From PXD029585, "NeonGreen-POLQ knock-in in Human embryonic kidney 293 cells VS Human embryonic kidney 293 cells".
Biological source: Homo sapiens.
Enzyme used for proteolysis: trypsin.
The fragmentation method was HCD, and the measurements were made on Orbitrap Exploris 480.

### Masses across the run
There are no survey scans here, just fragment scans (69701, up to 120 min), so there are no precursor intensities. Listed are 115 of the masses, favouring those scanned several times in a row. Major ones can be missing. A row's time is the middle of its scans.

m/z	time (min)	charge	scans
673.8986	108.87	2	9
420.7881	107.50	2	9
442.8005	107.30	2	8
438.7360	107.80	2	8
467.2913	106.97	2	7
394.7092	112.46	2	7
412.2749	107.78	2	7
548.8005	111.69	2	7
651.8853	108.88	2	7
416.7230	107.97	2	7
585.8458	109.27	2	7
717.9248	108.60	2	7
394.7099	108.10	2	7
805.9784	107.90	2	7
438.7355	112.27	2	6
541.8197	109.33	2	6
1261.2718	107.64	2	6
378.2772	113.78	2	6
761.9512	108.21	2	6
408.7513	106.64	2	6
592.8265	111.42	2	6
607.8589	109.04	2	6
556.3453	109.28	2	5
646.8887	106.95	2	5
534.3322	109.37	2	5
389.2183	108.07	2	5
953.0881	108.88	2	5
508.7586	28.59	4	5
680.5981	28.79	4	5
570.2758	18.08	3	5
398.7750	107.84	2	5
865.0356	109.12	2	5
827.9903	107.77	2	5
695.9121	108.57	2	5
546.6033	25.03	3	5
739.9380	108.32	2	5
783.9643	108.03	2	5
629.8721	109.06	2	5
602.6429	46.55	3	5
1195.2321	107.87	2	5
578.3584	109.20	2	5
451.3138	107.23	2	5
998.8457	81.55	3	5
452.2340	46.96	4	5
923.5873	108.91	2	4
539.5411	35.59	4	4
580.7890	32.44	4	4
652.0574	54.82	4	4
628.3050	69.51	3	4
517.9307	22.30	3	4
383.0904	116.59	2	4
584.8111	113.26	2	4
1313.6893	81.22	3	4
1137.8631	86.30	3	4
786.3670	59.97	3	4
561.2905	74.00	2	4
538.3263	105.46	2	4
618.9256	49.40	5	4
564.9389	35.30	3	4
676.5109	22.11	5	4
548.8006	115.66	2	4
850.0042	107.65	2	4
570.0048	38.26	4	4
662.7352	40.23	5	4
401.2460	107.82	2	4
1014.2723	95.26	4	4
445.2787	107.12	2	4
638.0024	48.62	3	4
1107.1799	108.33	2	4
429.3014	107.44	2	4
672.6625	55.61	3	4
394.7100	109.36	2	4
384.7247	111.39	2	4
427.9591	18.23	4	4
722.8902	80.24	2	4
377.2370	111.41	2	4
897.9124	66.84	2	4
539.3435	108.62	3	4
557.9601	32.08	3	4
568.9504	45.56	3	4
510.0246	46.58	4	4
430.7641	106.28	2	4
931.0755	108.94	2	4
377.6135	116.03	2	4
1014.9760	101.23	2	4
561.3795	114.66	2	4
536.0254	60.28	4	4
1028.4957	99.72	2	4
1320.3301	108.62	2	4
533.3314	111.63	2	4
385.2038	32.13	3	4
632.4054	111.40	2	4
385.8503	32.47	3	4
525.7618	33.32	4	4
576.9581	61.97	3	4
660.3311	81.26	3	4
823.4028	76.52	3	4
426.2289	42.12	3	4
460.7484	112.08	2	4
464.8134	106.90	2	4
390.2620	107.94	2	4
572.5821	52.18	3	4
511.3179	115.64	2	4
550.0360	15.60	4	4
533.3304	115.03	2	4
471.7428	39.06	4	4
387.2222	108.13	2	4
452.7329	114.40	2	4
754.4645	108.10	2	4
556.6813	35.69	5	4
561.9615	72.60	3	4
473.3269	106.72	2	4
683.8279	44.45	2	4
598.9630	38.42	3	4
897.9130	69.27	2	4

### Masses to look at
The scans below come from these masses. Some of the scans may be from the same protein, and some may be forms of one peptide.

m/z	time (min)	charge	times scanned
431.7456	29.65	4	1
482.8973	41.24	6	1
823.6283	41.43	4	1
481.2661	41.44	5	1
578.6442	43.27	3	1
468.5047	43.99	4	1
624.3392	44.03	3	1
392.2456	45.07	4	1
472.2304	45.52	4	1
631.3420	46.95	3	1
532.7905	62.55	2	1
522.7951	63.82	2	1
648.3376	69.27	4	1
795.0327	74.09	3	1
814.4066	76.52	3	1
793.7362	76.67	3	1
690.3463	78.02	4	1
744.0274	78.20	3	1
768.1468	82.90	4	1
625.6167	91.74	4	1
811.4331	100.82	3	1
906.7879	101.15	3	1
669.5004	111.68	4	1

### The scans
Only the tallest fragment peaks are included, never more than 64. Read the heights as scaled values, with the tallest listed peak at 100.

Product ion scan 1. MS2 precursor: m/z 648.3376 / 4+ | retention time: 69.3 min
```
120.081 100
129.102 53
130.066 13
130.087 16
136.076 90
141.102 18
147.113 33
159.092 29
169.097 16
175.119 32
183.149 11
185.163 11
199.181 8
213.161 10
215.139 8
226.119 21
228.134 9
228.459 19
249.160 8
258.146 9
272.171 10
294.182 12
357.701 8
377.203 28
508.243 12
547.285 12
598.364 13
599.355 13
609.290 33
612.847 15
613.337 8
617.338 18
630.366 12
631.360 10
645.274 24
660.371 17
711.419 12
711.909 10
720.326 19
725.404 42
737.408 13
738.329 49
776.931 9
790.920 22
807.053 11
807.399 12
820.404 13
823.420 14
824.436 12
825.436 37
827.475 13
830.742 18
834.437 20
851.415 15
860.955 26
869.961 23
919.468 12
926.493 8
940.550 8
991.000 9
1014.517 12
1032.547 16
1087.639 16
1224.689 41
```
Marked peaks:
147.113,y1
377.203,y3
508.243,y4
609.290,y5
738.329,y6
851.415,y7
617.338,b5
357.701,b6++
827.475,b7
940.550,b8
1087.639,b9
1224.689,b10
612.847,b10++
725.404,b12++
790.920,b13++
834.437,b14++
869.961,b15++
926.493,b16++
129.102,y1-H2O
130.087,y1-NH3
258.146,y2-H2O
130.066,y2-NH3++
720.326,y6-H2O
825.436,b14-H2O++
860.955,b15-H2O++
1032.547,b18-H2O++
249.160,a2
226.119,int. PQ
120.081,Imm-F
136.076,Imm-Y
Ranked matches: {"YLRPSPLLFHPQMSAIETMTEK selected as M+1": 0.99}
Source protein: Histone-lysine N-methyltransferase PRDM16 (PRDM16, Q9HAZ2)

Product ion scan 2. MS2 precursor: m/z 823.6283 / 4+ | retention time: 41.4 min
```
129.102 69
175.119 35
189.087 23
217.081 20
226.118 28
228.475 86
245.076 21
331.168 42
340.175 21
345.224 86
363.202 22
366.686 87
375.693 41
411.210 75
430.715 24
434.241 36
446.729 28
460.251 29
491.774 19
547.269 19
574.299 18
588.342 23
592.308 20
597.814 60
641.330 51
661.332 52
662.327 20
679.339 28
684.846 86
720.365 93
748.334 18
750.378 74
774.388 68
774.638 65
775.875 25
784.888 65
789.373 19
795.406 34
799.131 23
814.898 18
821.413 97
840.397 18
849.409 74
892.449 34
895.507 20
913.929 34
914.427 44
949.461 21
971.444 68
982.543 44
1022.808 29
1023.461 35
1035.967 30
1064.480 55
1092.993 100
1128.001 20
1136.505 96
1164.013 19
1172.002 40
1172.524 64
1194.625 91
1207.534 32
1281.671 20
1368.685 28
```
Marked peaks:
175.119,y1
345.224,y3
460.251,y4
588.342,y5
895.507,y8
982.543,y9
491.774,y9++
1194.625,y11
597.814,y11++
1281.671,y12
641.330,y12++
1368.685,y13
684.846,y13++
784.888,y15++
849.409,y16++
913.929,y17++
971.444,y18++
1035.967,y19++
1064.480,y20++
1092.993,y21++
1136.505,y22++
1172.002,y23++
1207.534,y24++
1022.808,y32+++
226.118,b3
720.365,b9
949.461,b12
775.875,y15-H2O++
840.397,y16-H2O++
1128.001,y22-NH3++
217.081,int. ED-CO
245.076,int. ED
363.202,int. APPP
434.241,int. PPPAA
914.427,y17++ 13C
Ranked matches: {"GAPPPAASASAAASGGEDEEEASSPDSGHLKDGIR": 0.99}
Source protein: Zinc finger protein 367 (ZNF367, Q7RTV3)

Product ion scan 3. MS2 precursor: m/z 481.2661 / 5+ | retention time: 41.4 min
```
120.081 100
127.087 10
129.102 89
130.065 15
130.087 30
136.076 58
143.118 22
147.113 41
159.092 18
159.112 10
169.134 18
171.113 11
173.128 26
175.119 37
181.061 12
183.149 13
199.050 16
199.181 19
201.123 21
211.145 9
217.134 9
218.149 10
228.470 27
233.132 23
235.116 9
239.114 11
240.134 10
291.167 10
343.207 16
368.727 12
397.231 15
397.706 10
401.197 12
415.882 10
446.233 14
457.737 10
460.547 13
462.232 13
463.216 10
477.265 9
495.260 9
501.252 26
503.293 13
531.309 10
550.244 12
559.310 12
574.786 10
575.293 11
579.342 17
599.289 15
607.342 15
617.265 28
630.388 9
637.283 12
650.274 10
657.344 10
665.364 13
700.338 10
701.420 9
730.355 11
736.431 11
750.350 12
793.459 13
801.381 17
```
Marked peaks:
175.119,y1
462.232,y4
599.289,y5
700.338,y6
801.381,y7
401.197,y7++
457.737,y8++
501.252,y9++
574.786,y10++
415.882,y11+++
579.342,b11++
701.420,b13++
120.081,Imm-F
Ranked matches: {"QRHIGKPLLGGPFSLTTHTGER": 0.90}
Source protein: Protein SCO1 homolog, mitochondrial (SCO1, O75880)

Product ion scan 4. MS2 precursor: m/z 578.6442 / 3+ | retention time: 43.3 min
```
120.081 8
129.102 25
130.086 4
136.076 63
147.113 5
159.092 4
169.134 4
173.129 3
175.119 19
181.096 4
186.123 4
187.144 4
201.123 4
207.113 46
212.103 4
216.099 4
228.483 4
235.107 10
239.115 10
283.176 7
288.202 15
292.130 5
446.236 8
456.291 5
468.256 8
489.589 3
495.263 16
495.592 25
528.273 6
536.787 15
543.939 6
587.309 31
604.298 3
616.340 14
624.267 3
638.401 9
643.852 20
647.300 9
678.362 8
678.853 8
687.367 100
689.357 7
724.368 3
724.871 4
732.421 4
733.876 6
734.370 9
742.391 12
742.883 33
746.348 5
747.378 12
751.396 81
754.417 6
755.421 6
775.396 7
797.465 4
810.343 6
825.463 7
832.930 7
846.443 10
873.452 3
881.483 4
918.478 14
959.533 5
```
Marked peaks:
175.119,y1
288.202,y2
647.300,y5
775.396,y6
747.378,b6
846.443,b7
959.533,b8
136.076,Imm-Y
Ranked matches: {"INRAYEVLKDEDLR": 0.90}
Source protein: DnaJ homolog subfamily C member 10 (DNAJC10, Q8IXB1)

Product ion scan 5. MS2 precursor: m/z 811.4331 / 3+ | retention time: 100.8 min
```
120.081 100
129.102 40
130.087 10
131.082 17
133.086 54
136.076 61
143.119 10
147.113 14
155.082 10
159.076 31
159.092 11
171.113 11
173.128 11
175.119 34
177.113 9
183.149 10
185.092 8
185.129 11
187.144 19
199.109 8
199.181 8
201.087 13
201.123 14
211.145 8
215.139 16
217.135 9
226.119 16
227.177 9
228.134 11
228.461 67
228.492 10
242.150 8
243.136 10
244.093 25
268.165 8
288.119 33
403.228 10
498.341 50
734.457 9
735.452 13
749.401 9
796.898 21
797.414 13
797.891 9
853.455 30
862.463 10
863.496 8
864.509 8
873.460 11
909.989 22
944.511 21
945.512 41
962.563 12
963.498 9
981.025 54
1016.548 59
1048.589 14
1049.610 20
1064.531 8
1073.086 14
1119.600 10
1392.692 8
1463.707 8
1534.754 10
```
Marked peaks:
175.119,y1
498.341,y4
1392.692,y11
796.898,y13++
853.455,y14++
909.989,y15++
945.512,y16++
981.025,y17++
1016.548,y18++
1073.086,y19++
159.076,b2
288.119,b3
1064.531,b20-NH3++
131.082,a2
136.076,Imm-Y
Ranked matches: {"SAELAAALLSIYMERAEDLPLR": 0.99}
Source protein: Extended synaptotagmin-1 (ESYT1, Q9BSJ8)

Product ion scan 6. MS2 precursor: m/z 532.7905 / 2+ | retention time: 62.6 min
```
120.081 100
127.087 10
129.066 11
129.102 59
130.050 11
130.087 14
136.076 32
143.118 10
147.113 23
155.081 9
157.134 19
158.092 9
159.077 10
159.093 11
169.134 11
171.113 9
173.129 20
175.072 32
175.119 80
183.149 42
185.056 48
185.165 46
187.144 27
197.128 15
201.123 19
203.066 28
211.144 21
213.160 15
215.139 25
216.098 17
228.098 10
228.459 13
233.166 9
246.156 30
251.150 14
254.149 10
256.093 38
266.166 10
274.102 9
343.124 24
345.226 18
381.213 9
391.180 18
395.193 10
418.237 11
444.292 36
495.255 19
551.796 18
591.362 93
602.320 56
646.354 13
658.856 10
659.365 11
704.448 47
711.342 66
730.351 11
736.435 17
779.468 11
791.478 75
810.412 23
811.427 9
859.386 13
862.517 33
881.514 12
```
Marked peaks:
175.119,y1
246.156,y2
345.226,y3
444.292,y4
591.362,y5
704.448,y6
791.478,y7
862.517,y8
203.066,b2
274.102,b3
158.092,y1-NH3
185.056,b2-H2O
256.093,b3-H2O
343.124,b4-H2O
175.072,a2
143.118,int. VA-CO
159.077,int. SA
171.113,int. VA
173.129,int. SL-CO
201.123,int. SL
120.081,Imm-F
Ranked matches: {"DSASLFVVAR": 0.99}
Source protein: Krueppel-like factor 13 (KLF13, Q9Y2Y9)

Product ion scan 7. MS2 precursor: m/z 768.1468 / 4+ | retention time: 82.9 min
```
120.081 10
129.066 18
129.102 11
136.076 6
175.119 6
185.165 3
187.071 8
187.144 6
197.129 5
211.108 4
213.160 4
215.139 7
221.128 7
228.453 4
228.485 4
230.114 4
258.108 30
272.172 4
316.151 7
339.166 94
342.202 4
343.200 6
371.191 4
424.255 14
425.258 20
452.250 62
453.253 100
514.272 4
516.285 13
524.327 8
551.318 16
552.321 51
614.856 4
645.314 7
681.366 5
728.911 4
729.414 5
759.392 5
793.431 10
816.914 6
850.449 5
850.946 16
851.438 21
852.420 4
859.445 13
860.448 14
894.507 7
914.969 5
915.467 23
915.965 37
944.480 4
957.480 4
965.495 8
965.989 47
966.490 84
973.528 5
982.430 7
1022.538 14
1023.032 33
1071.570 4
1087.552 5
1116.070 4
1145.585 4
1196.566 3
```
Marked peaks:
982.430,y9
1196.566,y11
894.507,b8
516.285,b9++
816.914,b14++
129.102,y1-H2O
552.321,b5-NH3
Ranked matches: {"LLGREVPEHITEEELKTLMECVSNTAK": 0.60}
Source protein: tRNA methyltransferase 10 homolog C (TRMT10C, Q7L0Y3), if the peptide is right
Probably co-isolated: AGELTEDEVERVITIMQNPR, charge 3, m/z 767.39; its peaks: b2 129.066, y1 175.119, b3 258.108, y2 272.172, b4 371.191, y4 514.272, y5 645.314, y7 859.445

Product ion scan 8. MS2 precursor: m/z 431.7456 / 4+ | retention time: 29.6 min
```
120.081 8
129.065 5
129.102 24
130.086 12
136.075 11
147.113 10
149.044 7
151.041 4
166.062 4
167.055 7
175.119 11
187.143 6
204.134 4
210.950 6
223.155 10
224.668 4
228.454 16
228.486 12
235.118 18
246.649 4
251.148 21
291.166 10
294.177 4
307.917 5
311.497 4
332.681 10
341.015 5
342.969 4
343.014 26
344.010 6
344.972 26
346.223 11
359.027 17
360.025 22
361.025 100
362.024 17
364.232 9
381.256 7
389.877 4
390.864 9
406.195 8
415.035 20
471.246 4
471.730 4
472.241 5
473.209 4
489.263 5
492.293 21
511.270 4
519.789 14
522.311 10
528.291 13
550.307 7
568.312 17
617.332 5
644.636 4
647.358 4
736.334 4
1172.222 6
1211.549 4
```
Marked peaks:
147.113,y1
204.134,y2
291.166,y3
489.263,y5
617.332,y6
519.789,y10++
568.312,y11++
251.148,b2
364.232,b3
492.293,b4
246.649,b4++
129.102,y1-H2O
130.086,y1-NH3
472.241,y5-NH3
511.270,y10-NH3++
346.223,b3-H2O
223.155,a2
550.307,int. PRPAQ
647.358,int. PPRPAQ
Ranked matches: {"HLLQPPPRPAQPTSGK": 0.99}
Source protein: Integrator complex subunit 9 (INTS9, Q9NV88)

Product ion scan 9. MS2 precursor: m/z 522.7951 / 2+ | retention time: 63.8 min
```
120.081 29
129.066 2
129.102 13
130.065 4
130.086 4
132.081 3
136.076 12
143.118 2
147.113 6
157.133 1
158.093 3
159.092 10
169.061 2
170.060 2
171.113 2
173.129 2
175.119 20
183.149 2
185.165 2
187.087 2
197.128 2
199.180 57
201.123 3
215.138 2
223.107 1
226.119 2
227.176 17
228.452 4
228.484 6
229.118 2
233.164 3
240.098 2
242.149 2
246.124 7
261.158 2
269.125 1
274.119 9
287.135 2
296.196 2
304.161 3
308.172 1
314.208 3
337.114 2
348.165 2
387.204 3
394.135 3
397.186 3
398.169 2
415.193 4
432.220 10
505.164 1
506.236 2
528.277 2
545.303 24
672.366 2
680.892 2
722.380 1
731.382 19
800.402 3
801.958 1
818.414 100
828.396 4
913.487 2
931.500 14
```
Marked peaks:
175.119,y1
304.161,y2
432.220,y3
545.303,y4
731.382,y5
818.414,y6
931.500,y7
227.176,b2
314.208,b3
158.093,y1-NH3
287.135,y2-NH3
415.193,y3-NH3
528.277,y4-NH3
800.402,y6-H2O
913.487,y7-H2O
296.196,b3-H2O
199.180,a2
173.129,int. LS-CO
201.123,int. LS
242.149,int. LQ
246.124,int. SW-CO
274.119,int. SW
387.204,int. LSW
159.092,Imm-W
Ranked matches: {"LLSWLQER": 0.99}
Source protein: Inositol 1,4,5-trisphosphate receptor-interacting protein-like 2 (ITPRIPL2, Q3MIP1)

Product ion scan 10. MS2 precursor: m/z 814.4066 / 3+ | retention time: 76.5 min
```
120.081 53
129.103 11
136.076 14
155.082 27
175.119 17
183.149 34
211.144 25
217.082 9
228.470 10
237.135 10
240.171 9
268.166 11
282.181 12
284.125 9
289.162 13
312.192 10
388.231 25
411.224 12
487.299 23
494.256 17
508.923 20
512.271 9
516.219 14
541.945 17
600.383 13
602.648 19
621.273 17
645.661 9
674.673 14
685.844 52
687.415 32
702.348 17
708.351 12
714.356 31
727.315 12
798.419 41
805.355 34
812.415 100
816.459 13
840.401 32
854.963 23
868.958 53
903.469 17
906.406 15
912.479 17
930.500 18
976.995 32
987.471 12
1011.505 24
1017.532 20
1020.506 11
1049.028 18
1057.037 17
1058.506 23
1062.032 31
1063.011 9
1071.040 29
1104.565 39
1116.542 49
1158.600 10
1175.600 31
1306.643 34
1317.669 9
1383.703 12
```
Marked peaks:
621.273,y5
805.355,y7
906.406,y8
1116.542,y10
1383.703,y13
516.219,b4
727.315,b7
840.401,b8
987.471,b9
1058.506,b10
129.103,y1-H2O
268.166,int. PGL
312.192,int. PLT
120.081,Imm-F
136.076,Imm-Y
Ranked matches: {"NHYTPGGIFAPGLPLTPSPMMDK": 0.90}
Source protein: Histone-lysine N-methyltransferase PRDM16 (PRDM16, Q9HAZ2)
Probably co-isolated: RVETSEHFRIDGPVISESTPIAETIMASSNESLVVNR, charge 5, m/z 815.01; its peaks: y1 175.119, y2 289.162, y3 388.231, y4 487.299, y5 600.383, y6 687.415, y7 816.459, y8 930.500, y9 1017.532, y10 1104.565, y11 1175.600, y12 1306.643

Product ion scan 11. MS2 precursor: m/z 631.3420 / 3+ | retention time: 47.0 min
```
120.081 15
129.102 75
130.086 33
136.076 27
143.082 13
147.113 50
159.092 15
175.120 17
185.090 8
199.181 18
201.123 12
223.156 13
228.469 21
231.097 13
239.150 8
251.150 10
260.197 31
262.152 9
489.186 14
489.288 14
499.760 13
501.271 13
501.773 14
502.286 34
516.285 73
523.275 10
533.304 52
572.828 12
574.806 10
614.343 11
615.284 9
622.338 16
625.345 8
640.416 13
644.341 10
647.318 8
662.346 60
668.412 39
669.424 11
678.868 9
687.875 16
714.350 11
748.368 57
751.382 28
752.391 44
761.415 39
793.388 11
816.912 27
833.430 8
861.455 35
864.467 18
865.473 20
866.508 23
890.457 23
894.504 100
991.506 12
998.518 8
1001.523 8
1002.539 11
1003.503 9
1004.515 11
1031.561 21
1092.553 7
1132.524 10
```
Marked peaks:
147.113,y1
260.197,y2
647.318,y5
748.368,y6
861.455,y7
998.518,y8
499.760,y8++
662.346,y11++
833.430,y14++
668.412,b6
894.504,b8
1031.561,b9
516.285,b9++
572.828,b10++
687.875,b12++
752.391,b13++
816.912,b14++
129.102,y1-H2O
130.086,y1-NH3
614.343,b11-H2O++
678.868,b12-H2O++
199.181,a2
640.416,a6
866.508,a8
625.345,prec-H2O+++
223.156,int. HI-CO
231.097,int. TE
251.150,int. HI
489.186,int. TEEE
Ranked matches: {"LLGREVPEHITEEELK": 0.99}
Source protein: tRNA methyltransferase 10 homolog C (TRMT10C, Q7L0Y3)
Probably co-isolated: WKGENVSTTEVEGTLSR, charge 3, m/z 631.65; its peaks: y1 175.120, y2 262.152, y5 533.304, b5 615.284, y7 761.415, y8 890.457, y9 991.506, y10 1092.553, b10 1132.524

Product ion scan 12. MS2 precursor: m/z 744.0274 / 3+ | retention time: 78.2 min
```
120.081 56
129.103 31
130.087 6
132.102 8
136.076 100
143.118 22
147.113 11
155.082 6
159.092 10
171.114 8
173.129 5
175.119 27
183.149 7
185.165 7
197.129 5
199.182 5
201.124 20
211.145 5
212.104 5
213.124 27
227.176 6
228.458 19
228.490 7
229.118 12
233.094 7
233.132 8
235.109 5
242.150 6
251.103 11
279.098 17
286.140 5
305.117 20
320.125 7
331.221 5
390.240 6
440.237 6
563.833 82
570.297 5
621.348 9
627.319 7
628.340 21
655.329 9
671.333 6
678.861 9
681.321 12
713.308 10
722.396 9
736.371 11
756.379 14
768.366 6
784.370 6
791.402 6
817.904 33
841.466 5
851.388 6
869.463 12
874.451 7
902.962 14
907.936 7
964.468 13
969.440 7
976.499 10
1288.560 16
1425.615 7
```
Marked peaks:
175.119,y1
331.221,y2
563.833,y9++
621.348,y10++
678.861,y11++
736.371,y12++
817.904,y13++
874.451,y14++
902.962,y15++
976.499,y16++
279.098,b2
251.103,a2
143.118,int. GI-CO
171.114,int. GI
199.182,int. II-CO
227.176,int. II
320.125,int. DFG
120.081,Imm-F
136.076,Imm-Y
Ranked matches: {"YDFGIYDDDPEIITLERR": 0.99}
Source protein: DnaJ homolog subfamily C member 10 (DNAJC10, Q8IXB1)

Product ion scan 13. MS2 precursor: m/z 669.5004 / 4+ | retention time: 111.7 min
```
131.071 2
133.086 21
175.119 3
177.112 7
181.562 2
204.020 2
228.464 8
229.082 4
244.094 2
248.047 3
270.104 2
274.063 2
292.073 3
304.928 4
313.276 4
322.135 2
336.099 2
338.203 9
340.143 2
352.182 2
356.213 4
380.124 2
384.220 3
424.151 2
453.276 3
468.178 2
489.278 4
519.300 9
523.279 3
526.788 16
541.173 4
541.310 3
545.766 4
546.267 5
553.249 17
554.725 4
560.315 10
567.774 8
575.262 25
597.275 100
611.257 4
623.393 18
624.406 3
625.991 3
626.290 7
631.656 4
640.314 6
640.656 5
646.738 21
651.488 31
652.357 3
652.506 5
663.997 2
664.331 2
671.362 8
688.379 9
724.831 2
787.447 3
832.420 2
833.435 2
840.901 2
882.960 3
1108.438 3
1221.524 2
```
Marked peaks: nothing assigned
Ranked matches: no peptide assigned

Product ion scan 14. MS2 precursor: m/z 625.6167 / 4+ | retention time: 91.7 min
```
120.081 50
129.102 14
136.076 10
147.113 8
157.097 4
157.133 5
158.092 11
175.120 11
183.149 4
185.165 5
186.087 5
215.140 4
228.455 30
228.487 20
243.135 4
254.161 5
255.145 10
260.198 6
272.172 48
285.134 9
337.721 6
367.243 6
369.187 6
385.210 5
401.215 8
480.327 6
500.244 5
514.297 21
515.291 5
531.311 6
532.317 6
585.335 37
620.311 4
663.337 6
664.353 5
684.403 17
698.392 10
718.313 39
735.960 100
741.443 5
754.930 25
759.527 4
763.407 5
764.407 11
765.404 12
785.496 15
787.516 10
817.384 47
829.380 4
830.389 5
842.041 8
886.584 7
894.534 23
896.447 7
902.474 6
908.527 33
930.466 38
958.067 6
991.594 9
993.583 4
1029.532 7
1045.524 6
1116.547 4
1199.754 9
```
Marked peaks:
175.120,y1
272.172,y2
401.215,y3
514.297,y4
585.335,y5
684.403,y6
894.534,y8
991.594,y9
735.960,y13++
785.496,y14++
842.041,y15++
254.161,b2
369.187,b3
718.313,b6
817.384,b7
930.466,b8
1029.532,b9
698.392,b12++
754.930,b13++
908.527,b16++
958.067,b17++
993.583,b18++
158.092,y1-NH3
255.145,y2-NH3
902.474,a8
215.140,int. LE-CO
243.135,int. LE
367.243,int. PLR
480.327,int. PLRL
120.081,Imm-F
Ranked matches: {"RPDSFDVLVPLRLPPLVALEPR": 0.99}
Source protein: Inositol 1,4,5-trisphosphate receptor-interacting protein-like 2 (ITPRIPL2, Q3MIP1)

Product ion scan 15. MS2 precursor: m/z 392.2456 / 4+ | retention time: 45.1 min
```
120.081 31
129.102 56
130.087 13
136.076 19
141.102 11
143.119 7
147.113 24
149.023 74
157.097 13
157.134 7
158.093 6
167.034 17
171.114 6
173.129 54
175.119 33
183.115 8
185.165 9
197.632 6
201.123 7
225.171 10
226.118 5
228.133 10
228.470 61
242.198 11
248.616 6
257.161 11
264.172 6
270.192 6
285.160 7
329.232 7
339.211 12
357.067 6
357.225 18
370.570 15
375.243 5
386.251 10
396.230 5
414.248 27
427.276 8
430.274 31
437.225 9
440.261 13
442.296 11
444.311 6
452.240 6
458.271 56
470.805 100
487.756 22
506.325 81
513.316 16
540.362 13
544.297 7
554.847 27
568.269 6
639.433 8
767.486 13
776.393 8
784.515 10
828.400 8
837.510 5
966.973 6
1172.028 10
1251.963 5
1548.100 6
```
Marked peaks:
175.119,y1
444.311,y3
784.515,y6
442.296,y7++
470.805,y8++
506.325,y9++
554.847,y10++
270.192,b2
357.225,b3
458.271,b4
158.093,y1-NH3
427.276,y3-NH3
540.362,y4-NH3
639.433,y5-NH3
767.486,y6-NH3
339.211,b3-H2O
440.261,b4-H2O
242.198,a2
329.232,a3
430.274,a4
226.118,int. PAG
228.133,int. AGV
Ranked matches: {"RLSTPAGVQVILRR": 0.99}
Source protein: Large ribosomal subunit protein bL34m (MRPL34, Q9BQ48)

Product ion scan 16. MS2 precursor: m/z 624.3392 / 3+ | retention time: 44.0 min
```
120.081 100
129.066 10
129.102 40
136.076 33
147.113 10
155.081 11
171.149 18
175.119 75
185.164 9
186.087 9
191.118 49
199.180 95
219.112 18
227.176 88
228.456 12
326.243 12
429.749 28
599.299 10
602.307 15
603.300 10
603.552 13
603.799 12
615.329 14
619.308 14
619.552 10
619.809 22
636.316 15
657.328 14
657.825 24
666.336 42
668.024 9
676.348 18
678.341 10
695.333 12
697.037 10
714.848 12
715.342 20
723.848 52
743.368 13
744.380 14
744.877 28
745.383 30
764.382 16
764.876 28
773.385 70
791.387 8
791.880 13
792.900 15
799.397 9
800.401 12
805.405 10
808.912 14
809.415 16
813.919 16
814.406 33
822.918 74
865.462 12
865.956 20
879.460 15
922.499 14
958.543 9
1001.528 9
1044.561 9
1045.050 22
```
Marked peaks:
175.119,y1
429.749,y6++
602.307,y9++
666.336,y10++
723.848,y11++
773.385,y12++
822.918,y13++
879.460,y14++
227.176,b2
326.243,b3
657.328,y10-H2O++
657.825,y10-NH3++
714.848,y11-H2O++
715.342,y11-NH3++
764.382,y12-H2O++
764.876,y12-NH3++
813.919,y13-H2O++
814.406,y13-NH3++
199.180,a2
Ranked matches: {"LLVVDQETDEELRRR": 0.99}
Source protein: Na(+)/H(+) exchange regulatory cofactor NHE-RF2 (NHERF2, Q15599)

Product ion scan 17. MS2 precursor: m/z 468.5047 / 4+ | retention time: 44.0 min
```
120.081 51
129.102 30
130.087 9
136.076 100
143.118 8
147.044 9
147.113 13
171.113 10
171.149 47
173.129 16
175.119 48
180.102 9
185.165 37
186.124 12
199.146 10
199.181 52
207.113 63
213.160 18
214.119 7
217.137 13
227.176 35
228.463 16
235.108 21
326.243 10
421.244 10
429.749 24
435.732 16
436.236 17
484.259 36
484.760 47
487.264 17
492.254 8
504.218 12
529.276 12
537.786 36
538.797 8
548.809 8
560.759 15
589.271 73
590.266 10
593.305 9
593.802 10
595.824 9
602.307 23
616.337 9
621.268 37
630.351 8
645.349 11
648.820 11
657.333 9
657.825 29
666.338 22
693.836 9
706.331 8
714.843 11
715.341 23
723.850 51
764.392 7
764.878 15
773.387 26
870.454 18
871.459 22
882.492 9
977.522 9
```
The same neutral mass as scan 16, in a different charge state and at about the same time. Recurring here: scan 16's b2, b3, y1, y6++, y9++, y10++, y11++ and y12++.
Marked peaks:
175.119,y1
429.749,y6++
487.264,y7++
537.786,y8++
602.307,y9++
666.338,y10++
723.850,y11++
773.387,y12++
227.176,b2
326.243,b3
529.276,y8-NH3++
593.305,y9-H2O++
657.333,y10-H2O++
657.825,y10-NH3++
714.843,y11-H2O++
715.341,y11-NH3++
764.878,y12-NH3++
870.454,y14-H2O++
199.181,a2
593.802,y9-H2O++ 13C
Ranked matches: {"LLVVDQETDEELRRR": 0.99}
Source protein: Na(+)/H(+) exchange regulatory cofactor NHE-RF2 (NHERF2, Q15599)

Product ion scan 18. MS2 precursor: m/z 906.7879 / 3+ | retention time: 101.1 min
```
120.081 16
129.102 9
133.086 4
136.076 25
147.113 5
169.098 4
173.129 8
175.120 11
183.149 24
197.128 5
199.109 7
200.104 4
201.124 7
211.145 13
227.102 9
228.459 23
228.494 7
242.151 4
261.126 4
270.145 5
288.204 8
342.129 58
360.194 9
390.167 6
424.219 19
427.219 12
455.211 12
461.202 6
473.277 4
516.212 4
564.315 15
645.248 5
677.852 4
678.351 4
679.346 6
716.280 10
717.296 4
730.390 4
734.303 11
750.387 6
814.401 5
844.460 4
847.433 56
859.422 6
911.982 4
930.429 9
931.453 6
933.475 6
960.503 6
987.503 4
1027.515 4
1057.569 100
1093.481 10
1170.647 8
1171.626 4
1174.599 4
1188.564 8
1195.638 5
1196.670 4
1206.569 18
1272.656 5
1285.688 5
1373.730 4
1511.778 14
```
Marked peaks:
175.120,y1
288.204,y2
564.315,y4
679.346,y5
750.387,y6
847.433,y7
424.219,y7++
960.503,y8
1057.569,y9
1170.647,y10
1285.688,y11
1511.778,y13
734.303,b7
930.429,b9
1093.481,b10
1206.569,b11
516.212,b5-H2O
645.248,b6-H2O
716.280,b7-H2O
1188.564,b11-H2O
169.098,int. AP
183.149,int. IP-CO
197.128,int. PV
199.109,int. PE-CO
211.145,int. IP
227.102,int. PE
261.126,int. PY
342.129,int. PED
360.194,int. PVY
390.167,int. PYE
455.211,int. IPED
461.202,int. PYEA
473.277,int. PVYI
120.081,Imm-F
136.076,Imm-Y
Ranked matches: {"EGSPYEAPVYIPEDIPIPADFELR selected as M+1": 0.99}
Source protein: Histone-lysine N-methyltransferase PRDM16 (PRDM16, Q9HAZ2)

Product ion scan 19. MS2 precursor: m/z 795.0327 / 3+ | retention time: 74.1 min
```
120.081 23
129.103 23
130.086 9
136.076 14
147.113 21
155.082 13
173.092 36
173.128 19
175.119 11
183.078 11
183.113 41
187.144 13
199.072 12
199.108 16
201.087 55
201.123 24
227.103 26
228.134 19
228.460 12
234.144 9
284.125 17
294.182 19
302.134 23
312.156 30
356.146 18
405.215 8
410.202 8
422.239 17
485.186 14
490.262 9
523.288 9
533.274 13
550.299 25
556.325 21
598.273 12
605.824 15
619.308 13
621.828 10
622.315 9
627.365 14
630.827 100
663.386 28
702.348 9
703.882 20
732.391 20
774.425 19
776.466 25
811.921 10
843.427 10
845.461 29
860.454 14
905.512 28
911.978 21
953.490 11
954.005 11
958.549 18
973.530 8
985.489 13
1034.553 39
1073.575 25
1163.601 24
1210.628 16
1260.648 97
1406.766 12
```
Marked peaks: nothing assigned
Ranked matches: unidentified
A peptide near this m/z would explain some peaks: LSEPEEELLQQFK, charge 2, m/z 795.41; its peaks: y1 147.113, b2 201.123, y2 294.182, y3 422.239, y4 550.299, y5 663.386, y6 776.466, y7 905.512, y8 1034.553, y9 1163.601, y10 1260.648

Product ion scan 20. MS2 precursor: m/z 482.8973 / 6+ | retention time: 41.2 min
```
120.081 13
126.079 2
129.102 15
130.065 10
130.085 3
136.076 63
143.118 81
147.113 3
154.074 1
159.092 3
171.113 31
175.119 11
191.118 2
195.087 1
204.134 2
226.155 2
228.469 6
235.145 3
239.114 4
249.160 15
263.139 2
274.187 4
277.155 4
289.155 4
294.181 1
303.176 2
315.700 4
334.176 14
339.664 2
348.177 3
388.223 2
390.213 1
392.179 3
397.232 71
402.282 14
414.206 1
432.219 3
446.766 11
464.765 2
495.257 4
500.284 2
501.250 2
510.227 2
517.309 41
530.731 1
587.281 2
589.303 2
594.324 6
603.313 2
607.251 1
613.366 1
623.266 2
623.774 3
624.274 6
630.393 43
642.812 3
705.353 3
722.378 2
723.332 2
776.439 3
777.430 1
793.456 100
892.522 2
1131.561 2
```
Marked peaks:
147.113,y1
204.134,y2
239.114,y7+++
171.113,b2
129.102,y1-H2O
130.085,y1-NH3
143.118,a2
159.092,Imm-W
Ranked matches: {"GLPPAHDPWEPKPDWAHTGSHSSEAGK selected as M+1": 0.45}
Source protein: Na(+)/H(+) exchange regulatory cofactor NHE-RF2 (NHERF2, Q15599), if the peptide is right

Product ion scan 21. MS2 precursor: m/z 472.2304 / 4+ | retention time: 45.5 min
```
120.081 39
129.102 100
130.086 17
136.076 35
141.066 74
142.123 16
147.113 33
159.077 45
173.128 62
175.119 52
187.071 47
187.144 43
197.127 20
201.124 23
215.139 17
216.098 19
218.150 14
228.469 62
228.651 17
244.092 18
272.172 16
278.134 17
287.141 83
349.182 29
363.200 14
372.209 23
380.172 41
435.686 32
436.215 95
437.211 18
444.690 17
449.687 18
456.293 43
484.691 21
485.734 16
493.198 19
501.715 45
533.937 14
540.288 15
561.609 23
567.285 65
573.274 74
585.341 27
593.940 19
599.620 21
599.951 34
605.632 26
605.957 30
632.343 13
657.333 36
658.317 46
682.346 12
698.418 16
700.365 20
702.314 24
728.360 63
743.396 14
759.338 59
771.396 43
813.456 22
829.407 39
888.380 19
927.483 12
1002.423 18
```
Marked peaks:
175.119,y1
349.182,y3
436.215,y4
573.274,y5
287.141,y5++
702.314,y6
759.338,y7
380.172,y7++
888.380,y8
444.690,y8++
1002.423,y9
501.715,y9++
567.285,y15+++
605.632,y16+++
187.071,b2
658.317,b6
771.396,b7
278.134,y5-H2O++
435.686,y8-H2O++
493.198,y9-NH3++
159.077,a2
173.128,int. TV-CO
201.124,int. TV
216.098,int. NE-CO
244.092,int. NE
Ranked matches: {"ADTVRDLINEGEHSSSR": 0.99}
Source protein: Zinc finger protein 367 (ZNF367, Q7RTV3)

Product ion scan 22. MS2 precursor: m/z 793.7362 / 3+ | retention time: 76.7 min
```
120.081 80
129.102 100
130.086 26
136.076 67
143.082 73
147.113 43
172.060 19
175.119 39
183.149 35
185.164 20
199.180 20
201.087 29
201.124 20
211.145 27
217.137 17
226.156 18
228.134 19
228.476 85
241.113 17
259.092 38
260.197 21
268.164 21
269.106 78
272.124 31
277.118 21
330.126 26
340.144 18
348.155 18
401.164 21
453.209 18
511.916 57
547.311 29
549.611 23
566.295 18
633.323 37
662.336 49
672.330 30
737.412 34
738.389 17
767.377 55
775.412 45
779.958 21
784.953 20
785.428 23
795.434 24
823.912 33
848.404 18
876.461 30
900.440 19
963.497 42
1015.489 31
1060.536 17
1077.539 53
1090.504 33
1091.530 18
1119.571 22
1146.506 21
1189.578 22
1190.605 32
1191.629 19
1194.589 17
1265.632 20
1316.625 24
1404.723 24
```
Marked peaks:
147.113,y1
260.197,y2
547.311,y5
662.336,y6
775.412,y7
876.461,y8
963.497,y9
1077.539,y10
1404.723,y13
143.082,b2
272.124,b3
401.164,b4
1090.504,b10
1189.578,b11
129.102,y1-H2O
130.086,y1-NH3
348.155,int. EAF
120.081,Imm-F
Ranked matches: {"AAEEAFEVKDVLNSTLDSEALK": 0.99}
Source protein: Histone-lysine N-methyltransferase PRDM16 (PRDM16, Q9HAZ2)
Probably co-isolated: MHAAYIRPGGVHQDLPLGLMDDIYQFSK, charge 4, m/z 793.90; its peaks: b2 269.106, b3 340.144, y5 672.330, y7 900.440, y9 1146.506, y11 1316.625

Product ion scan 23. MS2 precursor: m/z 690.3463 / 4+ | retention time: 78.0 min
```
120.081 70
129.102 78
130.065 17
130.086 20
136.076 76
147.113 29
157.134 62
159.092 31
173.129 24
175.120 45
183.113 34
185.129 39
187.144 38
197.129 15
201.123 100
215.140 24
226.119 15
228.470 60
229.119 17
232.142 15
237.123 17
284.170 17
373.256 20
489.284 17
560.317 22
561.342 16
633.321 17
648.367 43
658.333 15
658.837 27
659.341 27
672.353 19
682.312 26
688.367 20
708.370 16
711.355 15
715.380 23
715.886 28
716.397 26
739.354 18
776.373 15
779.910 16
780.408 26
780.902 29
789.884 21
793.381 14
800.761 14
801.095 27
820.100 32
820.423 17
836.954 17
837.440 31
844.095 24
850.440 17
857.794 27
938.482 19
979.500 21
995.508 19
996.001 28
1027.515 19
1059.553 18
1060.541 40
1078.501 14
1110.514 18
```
Marked peaks:
147.113,y1
561.342,y5
648.367,y6
850.440,y8
979.500,y9
1110.514,y10
1027.515,y18++
844.095,y22+++
633.321,y22++++
229.119,b2
129.102,y1-H2O
130.086,y1-NH3
201.123,a2
Ranked matches: {"EVPEHITEEELKTLMECVSNTAKK": 0.90}
Source protein: tRNA methyltransferase 10 homolog C (TRMT10C, Q7L0Y3)

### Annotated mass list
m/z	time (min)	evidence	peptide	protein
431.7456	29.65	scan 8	HLLQPPPRPAQPTSGK	INTS9
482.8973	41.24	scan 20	GLPPAHDPWEPKPDWAHTGSHSSEAGK selected as M+1 (only a guess)	NHERF2, if the peptide is right
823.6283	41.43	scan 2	GAPPPAASASAAASGGEDEEEASSPDSGHLKDGIR	ZNF367
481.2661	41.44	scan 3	QRHIGKPLLGGPFSLTTHTGER	SCO1
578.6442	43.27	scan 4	INRAYEVLKDEDLR	DNAJC10
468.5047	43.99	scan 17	LLVVDQETDEELRRR	NHERF2
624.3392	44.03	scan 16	LLVVDQETDEELRRR	NHERF2
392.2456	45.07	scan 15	RLSTPAGVQVILRR	MRPL34
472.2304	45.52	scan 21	ADTVRDLINEGEHSSSR	ZNF367
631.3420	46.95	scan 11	LLGREVPEHITEEELK	TRMT10C
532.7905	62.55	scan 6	DSASLFVVAR	KLF13
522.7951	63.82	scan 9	LLSWLQER	ITPRIPL2
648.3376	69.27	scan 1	YLRPSPLLFHPQMSAIETMTEK selected as M+1	PRDM16
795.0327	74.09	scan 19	unassigned	-
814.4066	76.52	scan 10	NHYTPGGIFAPGLPLTPSPMMDK	PRDM16
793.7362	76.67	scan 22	AAEEAFEVKDVLNSTLDSEALK	PRDM16
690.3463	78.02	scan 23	EVPEHITEEELKTLMECVSNTAKK	TRMT10C
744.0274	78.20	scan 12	YDFGIYDDDPEIITLERR	DNAJC10
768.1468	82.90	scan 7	LLGREVPEHITEEELKTLMECVSNTAK (uncertain)	TRMT10C, if the peptide is right
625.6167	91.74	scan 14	RPDSFDVLVPLRLPPLVALEPR	ITPRIPL2
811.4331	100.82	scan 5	SAELAAALLSIYMERAEDLPLR	ESYT1
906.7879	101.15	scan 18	EGSPYEAPVYIPEDIPIPADFELR selected as M+1	PRDM16
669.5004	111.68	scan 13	unassigned	-

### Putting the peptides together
- Scans 1, 10, 18 and 22: 4 peptides of Histone-lysine N-methyltransferase PRDM16 (PRDM16, Q9HAZ2). These scans cover residues 64-87, 449-471, 886-907 and 1201-1222 of its 1276 residues.
- Scans 2 and 21: 2 peptides of Zinc finger protein 367 (ZNF367, Q7RTV3). These scans cover residues 110-144 and 150-166 of its 350 residues.
- Scans 4 and 12: 2 peptides of DnaJ homolog subfamily C member 10 (DNAJC10, Q8IXB1). These scans cover residues 80-93 and 120-137 of its 793 residues.
- Scans 9 and 14: 2 peptides of Inositol 1,4,5-trisphosphate receptor-interacting protein-like 2 (ITPRIPL2, Q3MIP1). These scans cover residues 170-191 and 358-365 of its 535 residues.
- Scans 11 and 23: 2 peptides of tRNA methyltransferase 10 homolog C (TRMT10C, Q7L0Y3). These scans cover residues 103-130 of its 403 residues. Scan 7 may belong here too.